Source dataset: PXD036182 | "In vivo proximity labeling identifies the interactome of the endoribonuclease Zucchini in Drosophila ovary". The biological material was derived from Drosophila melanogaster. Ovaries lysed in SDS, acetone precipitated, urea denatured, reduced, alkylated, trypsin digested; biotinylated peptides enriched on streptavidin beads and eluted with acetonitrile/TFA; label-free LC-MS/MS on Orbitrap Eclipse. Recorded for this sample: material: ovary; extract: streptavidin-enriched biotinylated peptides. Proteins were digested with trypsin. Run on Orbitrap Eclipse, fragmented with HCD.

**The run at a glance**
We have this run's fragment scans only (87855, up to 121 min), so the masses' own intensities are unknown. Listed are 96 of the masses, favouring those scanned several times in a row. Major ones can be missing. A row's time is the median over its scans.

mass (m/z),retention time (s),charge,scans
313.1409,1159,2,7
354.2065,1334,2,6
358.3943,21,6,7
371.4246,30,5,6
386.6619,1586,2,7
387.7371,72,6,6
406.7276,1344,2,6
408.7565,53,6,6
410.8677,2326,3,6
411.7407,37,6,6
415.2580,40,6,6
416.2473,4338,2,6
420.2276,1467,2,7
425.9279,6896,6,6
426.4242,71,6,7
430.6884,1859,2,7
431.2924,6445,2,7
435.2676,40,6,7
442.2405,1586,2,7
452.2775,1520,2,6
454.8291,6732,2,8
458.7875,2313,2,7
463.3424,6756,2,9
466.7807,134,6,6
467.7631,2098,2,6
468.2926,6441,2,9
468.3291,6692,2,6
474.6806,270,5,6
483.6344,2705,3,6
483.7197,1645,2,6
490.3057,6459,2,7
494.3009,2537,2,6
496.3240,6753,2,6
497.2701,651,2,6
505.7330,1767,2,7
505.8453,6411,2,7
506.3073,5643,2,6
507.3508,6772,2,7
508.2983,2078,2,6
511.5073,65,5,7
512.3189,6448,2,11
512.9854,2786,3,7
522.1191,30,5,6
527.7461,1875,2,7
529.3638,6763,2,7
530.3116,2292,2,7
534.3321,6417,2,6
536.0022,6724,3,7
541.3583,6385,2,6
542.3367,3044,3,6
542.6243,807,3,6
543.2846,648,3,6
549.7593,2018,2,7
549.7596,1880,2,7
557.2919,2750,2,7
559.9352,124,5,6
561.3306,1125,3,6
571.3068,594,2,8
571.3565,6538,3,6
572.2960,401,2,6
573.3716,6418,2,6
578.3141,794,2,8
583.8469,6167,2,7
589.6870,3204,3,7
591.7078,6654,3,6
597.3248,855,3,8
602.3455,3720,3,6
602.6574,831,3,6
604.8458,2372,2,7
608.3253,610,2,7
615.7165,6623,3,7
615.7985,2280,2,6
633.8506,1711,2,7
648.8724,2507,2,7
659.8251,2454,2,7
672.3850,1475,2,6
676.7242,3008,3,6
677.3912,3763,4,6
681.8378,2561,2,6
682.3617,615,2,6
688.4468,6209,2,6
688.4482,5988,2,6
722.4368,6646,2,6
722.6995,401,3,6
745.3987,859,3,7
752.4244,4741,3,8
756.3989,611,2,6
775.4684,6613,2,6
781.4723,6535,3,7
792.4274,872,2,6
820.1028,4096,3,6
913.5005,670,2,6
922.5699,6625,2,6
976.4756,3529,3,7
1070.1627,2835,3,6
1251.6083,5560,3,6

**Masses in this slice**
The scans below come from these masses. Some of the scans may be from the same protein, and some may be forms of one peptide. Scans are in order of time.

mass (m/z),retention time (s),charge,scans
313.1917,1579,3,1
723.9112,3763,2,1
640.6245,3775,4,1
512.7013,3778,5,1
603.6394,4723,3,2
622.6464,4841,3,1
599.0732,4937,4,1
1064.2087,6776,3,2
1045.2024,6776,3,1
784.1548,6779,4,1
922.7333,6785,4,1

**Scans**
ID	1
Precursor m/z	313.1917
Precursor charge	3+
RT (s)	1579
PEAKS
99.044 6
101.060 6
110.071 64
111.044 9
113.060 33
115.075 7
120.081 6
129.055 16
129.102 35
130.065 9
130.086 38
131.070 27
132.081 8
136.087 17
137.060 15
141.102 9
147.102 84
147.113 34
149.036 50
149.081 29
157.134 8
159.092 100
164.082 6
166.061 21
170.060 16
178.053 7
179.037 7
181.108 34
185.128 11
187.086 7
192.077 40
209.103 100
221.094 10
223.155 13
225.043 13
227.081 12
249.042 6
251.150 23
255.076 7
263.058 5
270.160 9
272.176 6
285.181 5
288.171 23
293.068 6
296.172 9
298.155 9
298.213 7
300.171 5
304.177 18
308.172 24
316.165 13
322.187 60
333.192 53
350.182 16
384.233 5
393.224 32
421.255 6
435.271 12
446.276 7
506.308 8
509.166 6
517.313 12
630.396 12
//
Sequence: VAHLAIWK
Posterior probability: 99%
What each peak is:
159.092 immonium W
110.071 immonium H
322.187 internal-AHL
333.192 y2
130.086 y1-NH3
129.102 y1-H2O
147.113 y1
393.224 internal-AHLA
308.172 b3
316.165 y2-NH3
630.396 y5
435.271 internal-HLAI
517.313 y4
446.276 y3
298.213 internal-LAI
421.255 b4
384.233 y6 2+

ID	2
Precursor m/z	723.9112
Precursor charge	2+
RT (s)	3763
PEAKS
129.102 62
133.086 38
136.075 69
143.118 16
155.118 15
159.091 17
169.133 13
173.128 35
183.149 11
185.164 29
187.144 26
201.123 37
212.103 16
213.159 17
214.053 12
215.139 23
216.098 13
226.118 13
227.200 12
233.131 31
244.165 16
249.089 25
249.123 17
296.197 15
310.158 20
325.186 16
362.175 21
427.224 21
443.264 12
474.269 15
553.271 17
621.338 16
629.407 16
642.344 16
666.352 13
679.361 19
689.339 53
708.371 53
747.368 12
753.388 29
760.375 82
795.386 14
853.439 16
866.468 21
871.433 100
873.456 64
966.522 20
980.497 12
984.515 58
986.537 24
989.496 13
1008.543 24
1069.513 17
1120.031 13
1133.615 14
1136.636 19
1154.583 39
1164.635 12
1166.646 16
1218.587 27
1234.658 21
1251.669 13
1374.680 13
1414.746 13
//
Sequence: LVTFLLAGISC[Carbamidomethyl]PR
Posterior probability: 99%
What each peak is:
760.375 y7
873.456 y8
689.339 y6
185.164 a2
986.537 y9
1234.658 y11
213.159 b2
296.197 b3-H2O
1133.615 y10
443.264 b4-H2O

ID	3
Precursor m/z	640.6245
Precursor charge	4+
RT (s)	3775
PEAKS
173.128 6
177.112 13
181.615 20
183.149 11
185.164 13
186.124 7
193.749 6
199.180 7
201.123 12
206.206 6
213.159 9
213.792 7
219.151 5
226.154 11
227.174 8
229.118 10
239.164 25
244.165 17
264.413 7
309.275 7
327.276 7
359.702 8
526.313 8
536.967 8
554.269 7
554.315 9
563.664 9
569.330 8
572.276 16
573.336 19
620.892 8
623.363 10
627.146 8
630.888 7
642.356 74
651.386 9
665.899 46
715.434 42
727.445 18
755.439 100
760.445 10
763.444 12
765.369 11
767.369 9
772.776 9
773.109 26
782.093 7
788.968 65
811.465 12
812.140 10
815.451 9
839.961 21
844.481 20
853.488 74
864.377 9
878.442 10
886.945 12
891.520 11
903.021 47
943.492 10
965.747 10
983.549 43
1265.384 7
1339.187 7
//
Sequence: ALRTEAIVEFVASGSRLRIFVPK
Posterior probability: 90%
What each peak is:
755.439 b7
853.488 y15 2+
642.356 b6
788.968 y14 2+
903.021 y16 2+
665.899 y12 2+
983.549 b9
715.434 y13 2+
844.481 y15-H2O 2+
727.445 a7
244.165 y2
185.164 internal-IV-CO
201.123 internal-VE-CO
226.154 y2-H2O
229.118 internal-VE
772.776 b21 3+
213.159 internal-IV
526.313 y14 3+
569.330 y15 3+

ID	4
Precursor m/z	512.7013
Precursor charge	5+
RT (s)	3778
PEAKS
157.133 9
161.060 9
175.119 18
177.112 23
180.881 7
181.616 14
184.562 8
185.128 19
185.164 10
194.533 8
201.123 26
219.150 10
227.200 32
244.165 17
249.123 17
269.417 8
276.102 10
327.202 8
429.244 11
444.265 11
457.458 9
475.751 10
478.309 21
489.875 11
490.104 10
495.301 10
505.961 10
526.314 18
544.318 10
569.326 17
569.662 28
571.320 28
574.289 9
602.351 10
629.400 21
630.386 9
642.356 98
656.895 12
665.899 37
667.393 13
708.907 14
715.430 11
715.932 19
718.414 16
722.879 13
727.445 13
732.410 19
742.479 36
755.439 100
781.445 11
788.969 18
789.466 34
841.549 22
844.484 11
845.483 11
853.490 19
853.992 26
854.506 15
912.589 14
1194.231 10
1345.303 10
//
The same neutral mass as scan 3, in a different charge state and at about the same time. Recurring here: that scan's b7, y2, y12 2+, y13 2+, y14 2+, y14 3+, y15 2+ and y15 3+.
Sequence: ALRTEAIVEFVASGSRLRIFVPK
Posterior probability: 90%
What each peak is:
755.439 b7
642.356 b6
665.899 y12 2+
569.662 y15 3+ 13C
571.320 b5
853.992 y15 2+ 13C
185.128 b2
853.490 y15 2+
526.314 y14 3+
788.969 y14 2+
569.326 y15 3+
244.165 y2
854.506 b8
727.445 a7
656.895 y12-H2O 2+
444.265 y12 3+
844.484 y15-H2O 2+
715.430 y13 2+
602.351 y16 3+
157.133 a2
630.386 y11 2+

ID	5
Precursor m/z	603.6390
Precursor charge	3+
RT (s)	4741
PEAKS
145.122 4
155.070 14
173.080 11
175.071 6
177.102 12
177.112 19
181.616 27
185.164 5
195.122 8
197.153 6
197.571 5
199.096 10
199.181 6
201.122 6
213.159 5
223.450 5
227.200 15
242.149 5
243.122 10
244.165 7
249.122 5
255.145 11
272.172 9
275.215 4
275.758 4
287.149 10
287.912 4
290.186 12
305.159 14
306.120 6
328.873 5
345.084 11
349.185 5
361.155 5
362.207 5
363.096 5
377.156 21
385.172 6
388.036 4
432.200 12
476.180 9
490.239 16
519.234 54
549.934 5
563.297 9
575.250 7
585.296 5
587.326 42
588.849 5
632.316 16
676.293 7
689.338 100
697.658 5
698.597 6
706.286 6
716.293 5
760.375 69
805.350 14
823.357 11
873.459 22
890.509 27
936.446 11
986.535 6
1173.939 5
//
Against scan 2, this peptide measures about 362.09 Da heavier. The peaks in common include scan 2's y6, y7, y8 and y9. Moved by the same mass: scan 2's b2 to 575.250 (b5 here).
Sequence: DSC[Carbamidomethyl]LVTFLLAGISC[Carbamidomethyl]PR
Posterior probability: 99%
What each peak is:
689.338 y6
760.375 y7
519.234 y4
873.459 y8
632.316 y5
805.350 b7-H2O
432.200 y3
255.145 y2-NH3
345.084 b3-H2O
936.446 b8
823.357 b7
272.172 y2
476.180 b4
575.250 b5
676.293 b6
986.535 y9
175.071 a2
201.122 internal-VT
361.155 internal-SC[Carbamidomethyl]L
242.149 internal-LAG
185.164 internal-LV-CO
363.096 b3
213.159 internal-LV
249.122 internal-TF
362.207 internal-TFL

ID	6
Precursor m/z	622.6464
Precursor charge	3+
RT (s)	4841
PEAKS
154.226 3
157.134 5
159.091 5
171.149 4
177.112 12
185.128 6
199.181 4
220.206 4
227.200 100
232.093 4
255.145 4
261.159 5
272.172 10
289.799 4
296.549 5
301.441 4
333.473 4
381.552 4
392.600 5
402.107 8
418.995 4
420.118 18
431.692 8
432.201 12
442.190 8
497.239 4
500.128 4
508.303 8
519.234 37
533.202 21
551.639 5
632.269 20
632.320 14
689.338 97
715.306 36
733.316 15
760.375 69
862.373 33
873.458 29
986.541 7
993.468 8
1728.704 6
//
Compared with scan 5, the neutral mass is about 57.02 Da heavier. Shared peaks include that scan's y2, y3, y4, y5, y6, y7, y8 and y9. Shifted by that mass: scan 5's b3 to 420.118, b4 to 533.202, b5 to 632.269, b6 to 733.316, b8 to 993.468.
Sequence: [Carbamidomethyl]-DSC[Carbamidomethyl]LVTFLLAGISC[Carbamidomethyl]PR
Posterior probability: 70%
What each peak is:
689.338 y6
760.375 y7
519.234 y4
715.306 b6-H2O
862.373 b7-H2O
873.458 y8
533.202 b4
632.269 b5
420.118 b3
733.316 b6
632.320 y5
432.201 y3
272.172 y2
993.468 b8
402.107 b3-H2O
986.541 y9
185.128 internal-LA
261.159 internal-FL
157.134 internal-LA-CO
232.093 a2
255.145 y2-NH3

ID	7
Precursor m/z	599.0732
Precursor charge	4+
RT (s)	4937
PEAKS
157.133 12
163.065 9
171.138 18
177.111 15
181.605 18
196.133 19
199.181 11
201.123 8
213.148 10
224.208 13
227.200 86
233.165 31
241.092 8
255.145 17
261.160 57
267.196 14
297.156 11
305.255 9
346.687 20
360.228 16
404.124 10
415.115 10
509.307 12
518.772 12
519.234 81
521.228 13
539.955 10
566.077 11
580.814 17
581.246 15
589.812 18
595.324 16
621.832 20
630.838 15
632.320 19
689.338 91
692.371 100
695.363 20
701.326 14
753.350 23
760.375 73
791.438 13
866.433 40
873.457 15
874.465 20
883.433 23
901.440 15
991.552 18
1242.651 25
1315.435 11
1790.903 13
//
Compared with scan 5, the neutral mass is about 584.37 Da heavier. Recurring here: that scan's y4, y5, y6, y7 and y8.
Sequence: IFVPKDSC[Carbamidomethyl]LVTFLLAGISC[Carbamidomethyl]PR
Posterior probability: 90%
What each peak is:
689.338 y6
519.234 y4
760.375 y7
261.160 b2
233.165 a2
1242.651 b11-H2O
695.363 b12-H2O 2+
621.832 b11-H2O 2+
632.320 y5
255.145 y2-NH3
360.228 b3
873.457 y8
630.838 b11 2+
701.326 internal-PKDSC[Carbamidomethyl]L
1790.903 y16-H2O
201.123 internal-VT

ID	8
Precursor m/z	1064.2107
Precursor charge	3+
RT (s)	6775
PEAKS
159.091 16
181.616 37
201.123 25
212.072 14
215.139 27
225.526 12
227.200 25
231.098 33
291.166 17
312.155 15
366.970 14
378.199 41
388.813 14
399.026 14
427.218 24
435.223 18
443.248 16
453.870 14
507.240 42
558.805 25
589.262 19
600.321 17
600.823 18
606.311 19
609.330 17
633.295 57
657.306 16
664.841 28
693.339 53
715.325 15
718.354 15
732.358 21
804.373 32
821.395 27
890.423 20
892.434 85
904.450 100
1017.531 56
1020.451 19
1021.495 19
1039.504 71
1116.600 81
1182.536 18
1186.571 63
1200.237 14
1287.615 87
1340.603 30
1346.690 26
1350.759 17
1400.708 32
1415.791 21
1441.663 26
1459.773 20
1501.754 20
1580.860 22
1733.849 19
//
Sequence: [Carbamidomethyl]-KVNYENVIVTEITETLTFFAQSVESGSK
Posterior probability: 35%
Other contenders: K[Carbamidomethyl]VNYENVIVTEITETLTFFAQSVESGSK [25%]
Same sequence; the site is what is uncertain.
What each peak is (first sequence):
904.450 b7
1287.615 y12
892.434 y9
1116.600 b9
1039.504 y10
1186.571 y11
1017.531 b8
693.339 y7
507.240 y5
378.199 y4
231.098 internal-TE
804.373 y8-NH3
1400.708 y13
664.841 b11-H2O 2+
821.395 y8
215.139 internal-IT
1346.690 b11
201.123 internal-VT
558.805 b9 2+
1501.754 y14
1459.773 b12
606.311 y6
1021.495 y10-H2O
600.823 b10-H2O 2+ 13C
600.321 b10-H2O 2+
609.330 b10 2+
291.166 y3
443.248 internal-IVTE

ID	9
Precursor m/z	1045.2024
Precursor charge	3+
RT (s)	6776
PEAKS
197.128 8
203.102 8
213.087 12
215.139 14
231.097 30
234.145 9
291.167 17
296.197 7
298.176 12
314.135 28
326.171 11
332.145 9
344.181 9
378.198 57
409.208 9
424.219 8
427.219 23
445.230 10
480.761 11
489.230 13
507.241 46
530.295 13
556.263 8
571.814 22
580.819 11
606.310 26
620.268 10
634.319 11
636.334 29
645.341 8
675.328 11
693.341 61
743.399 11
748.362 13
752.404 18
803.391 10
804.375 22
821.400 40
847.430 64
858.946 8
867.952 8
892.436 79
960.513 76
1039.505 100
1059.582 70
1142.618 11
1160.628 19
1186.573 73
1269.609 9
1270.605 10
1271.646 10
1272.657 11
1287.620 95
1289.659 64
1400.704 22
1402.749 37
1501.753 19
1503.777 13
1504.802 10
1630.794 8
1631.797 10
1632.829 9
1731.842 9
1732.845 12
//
Sequence: KVNYENVIVTEITETLTFFAQSVESGSK
Posterior probability: 99%
What each peak is:
1039.505 y10
1287.620 y12
892.436 y9
960.513 b8
1186.573 y11
1059.582 b9
847.430 b7
693.341 y7
378.198 y4
507.241 y5
821.400 y8
1402.749 b12
231.097 internal-TE
636.334 b11-H2O 2+
314.135 internal-TET-H2O
606.310 y6
571.814 b10-H2O 2+
1400.704 y13
804.375 y8-NH3
1160.628 b10
1501.753 y14
752.404 b13 2+
291.167 y3
215.139 internal-IT
489.230 y5-H2O
530.295 b9 2+
748.362 b6
213.087 internal-TE-H2O
1732.845 y16 13C
580.819 b10 2+
480.761 b8 2+
326.171 internal-TEI-H2O
634.319 b5
675.328 y7-H2O
743.399 b13-H2O 2+
1142.618 b10-H2O
1272.657 b11-NH3
445.230 internal-TEIT
1270.605 y12-NH3
803.391 y8-H2O
1631.797 y15 13C
332.145 internal-TET
344.181 internal-TEI
234.145 y2
1269.609 y12-H2O
1731.842 y16
197.128 internal-IT-H2O
424.219 b7 2+
645.341 b11 2+
203.102 internal-TE-CO
1630.794 y15

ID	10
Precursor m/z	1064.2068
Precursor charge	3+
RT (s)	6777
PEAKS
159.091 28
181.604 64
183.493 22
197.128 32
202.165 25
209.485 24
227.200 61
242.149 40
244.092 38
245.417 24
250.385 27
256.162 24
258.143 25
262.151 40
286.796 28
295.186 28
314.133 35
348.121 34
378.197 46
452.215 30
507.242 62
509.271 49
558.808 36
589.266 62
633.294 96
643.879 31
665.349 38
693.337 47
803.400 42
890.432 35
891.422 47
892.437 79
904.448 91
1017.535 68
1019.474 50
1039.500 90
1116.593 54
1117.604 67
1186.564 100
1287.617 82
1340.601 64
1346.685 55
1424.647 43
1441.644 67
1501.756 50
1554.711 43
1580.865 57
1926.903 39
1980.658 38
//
Sequence: [Carbamidomethyl]-KVNYENVIVTEITETLTFFAQSVESGSK
Posterior probability: 20%
Other contenders: K[Carbamidomethyl]VNYENVIVTEITETLTFFAQSVESGSK [15%]
Same sequence; the site is what is uncertain.
What each peak is (first sequence):
1186.564 y11
904.448 b7
1039.500 y10
1287.617 y12
892.437 y9
1017.535 b8
1117.604 b9 13C
507.242 y5
1346.685 b11
1116.593 b9
1501.756 y14
509.271 b8 2+
693.337 y7
378.197 y4
803.400 y8-H2O
244.092 internal-EN
665.349 b11-NH3 2+
558.808 b9 2+

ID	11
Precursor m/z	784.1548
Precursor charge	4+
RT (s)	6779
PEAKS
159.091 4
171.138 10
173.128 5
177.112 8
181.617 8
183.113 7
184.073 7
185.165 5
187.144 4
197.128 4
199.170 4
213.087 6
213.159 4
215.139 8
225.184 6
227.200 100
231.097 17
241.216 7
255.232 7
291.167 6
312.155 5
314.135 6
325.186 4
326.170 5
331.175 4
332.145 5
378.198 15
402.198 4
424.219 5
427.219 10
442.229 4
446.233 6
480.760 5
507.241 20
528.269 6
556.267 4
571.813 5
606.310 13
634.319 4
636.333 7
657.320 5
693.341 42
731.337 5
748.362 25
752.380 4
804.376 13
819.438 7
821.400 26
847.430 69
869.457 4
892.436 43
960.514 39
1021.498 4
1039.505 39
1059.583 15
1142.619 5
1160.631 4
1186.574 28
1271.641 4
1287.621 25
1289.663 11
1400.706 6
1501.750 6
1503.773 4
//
Same neutral mass as scan 9, at another charge and at about the same time. The peaks in common include that scan's y7, y8, y9, y10, y11, y12, y13 and y14.
Sequence: KVNYENVIVTEITETLTFFAQSVESGSK
Posterior probability: 99%
What each peak is:
847.430 b7
892.436 y9
693.341 y7
960.514 b8
1039.505 y10
1186.574 y11
821.400 y8
748.362 b6
1287.621 y12
507.241 y5
231.097 internal-TE
378.198 y4
1059.583 b9
804.376 y8-NH3
606.310 y6
1289.663 b11
215.139 internal-IT
636.333 b11-H2O 2+
819.438 a7
1501.750 y14
1400.706 y13
213.087 internal-TE-H2O
314.135 internal-TET-H2O
291.167 y3
332.145 internal-TET
571.813 b10-H2O 2+
424.219 b7 2+
185.165 internal-VI-CO
480.760 b8 2+
1142.619 b10-H2O
731.337 b6-NH3
197.128 internal-IT-H2O
187.144 internal-IT-CO
1021.498 y10-H2O
634.319 b5
402.198 y8-H2O 2+
213.159 internal-VI
1160.631 b10
325.186 b3-NH3

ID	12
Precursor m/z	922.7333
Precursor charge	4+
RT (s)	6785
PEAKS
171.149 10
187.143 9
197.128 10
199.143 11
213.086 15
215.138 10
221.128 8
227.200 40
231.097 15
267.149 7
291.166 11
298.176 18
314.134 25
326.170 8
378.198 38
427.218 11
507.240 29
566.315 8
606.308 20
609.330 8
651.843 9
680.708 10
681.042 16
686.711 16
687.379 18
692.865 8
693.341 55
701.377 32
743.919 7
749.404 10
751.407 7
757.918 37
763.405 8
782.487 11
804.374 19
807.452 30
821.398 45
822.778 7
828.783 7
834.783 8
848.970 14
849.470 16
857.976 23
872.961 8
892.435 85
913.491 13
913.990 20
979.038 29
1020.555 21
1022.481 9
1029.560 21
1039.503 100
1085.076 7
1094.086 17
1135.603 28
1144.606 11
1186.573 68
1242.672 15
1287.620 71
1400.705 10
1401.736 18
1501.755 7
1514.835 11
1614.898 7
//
Against scan 11, the neutral mass is about 554.31 Da heavier. Recurring here: that scan's y7, y8, y9, y10, y11, y12, y13 and y14. Shifted by that mass, divided by the ion's charge: that scan's b7 to 1401.736 (b12 here), b7 2+ to 701.377 (b12 2+ here), b8 to 1514.835 (b13 here), b8 2+ to 757.918 (b13 2+ here).
Sequence: VVAERKVNYENVIVTEITETLTFFAQSVESGSK
Posterior probability: 99%
What each peak is:
1039.503 y10
892.435 y9
1287.620 y12
1186.573 y11
693.341 y7
821.398 y8
378.198 y4
757.918 b13 2+
701.377 b12 2+
807.452 b14 2+
979.038 b17 2+
507.240 y5
1135.603 b20-H2O 2+
857.976 b15 2+
1029.560 b18 2+
1020.555 b18-H2O 2+
606.308 y6
913.990 b16-NH3 2+
804.374 y8-NH3
1401.736 b12
1094.086 b19 2+
849.470 b15-NH3 2+
686.711 b18 3+
1242.672 b22-H2O 2+
213.086 internal-TE-H2O
231.097 internal-TE
848.970 b15-H2O 2+
913.491 b16-H2O 2+
782.487 b7
1514.835 b13
199.143 b2
1144.606 b20 2+
291.166 y3
1400.705 y13
215.138 internal-IT
171.149 a2
749.404 b13-NH3 2+
197.128 internal-IT-H2O
187.143 internal-IT-CO
651.843 b11 2+
1022.481 y10-NH3
834.783 b22 3+
692.865 b12-NH3 2+
763.405 b20 3+
1501.755 y14
1085.076 b19-H2O 2+

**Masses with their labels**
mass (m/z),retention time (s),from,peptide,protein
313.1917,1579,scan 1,VAHLAIWK,Tudor-SN
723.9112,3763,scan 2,LVTFLLAGISC[Carbamidomethyl]PR,Tudor-SN
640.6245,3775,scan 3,ALRTEAIVEFVASGSRLRIFVPK,Tudor-SN
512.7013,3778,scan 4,ALRTEAIVEFVASGSRLRIFVPK,Tudor-SN
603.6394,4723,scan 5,DSC[Carbamidomethyl]LVTFLLAGISC[Carbamidomethyl]PR,Tudor-SN
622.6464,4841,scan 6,[Carbamidomethyl]-DSC[Carbamidomethyl]LVTFLLAGISC[Carbamidomethyl]PR (uncertain),"Tudor-SN, if the peptide is right"
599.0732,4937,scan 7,IFVPKDSC[Carbamidomethyl]LVTFLLAGISC[Carbamidomethyl]PR,Tudor-SN
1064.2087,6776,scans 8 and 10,[Carbamidomethyl]-KVNYENVIVTEITETLTFFAQSVESGSK (only a guess),"Tudor-SN, if the peptide is right"
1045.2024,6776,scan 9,KVNYENVIVTEITETLTFFAQSVESGSK,Tudor-SN
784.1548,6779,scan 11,KVNYENVIVTEITETLTFFAQSVESGSK,Tudor-SN
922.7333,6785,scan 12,VVAERKVNYENVIVTEITETLTFFAQSVESGSK,Tudor-SN

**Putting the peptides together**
- Scans 1, 2, 3, 4, 5, 7, 9, 11 and 12: 7 peptides of Staphylococcal nuclease domain-containing protein 1 (Tudor-SN, Q9W0S7). These scans cover residues 534-572, 694-726 and 906-913 of its 926 residues. Scans 6, 8 and 10 may belong here too.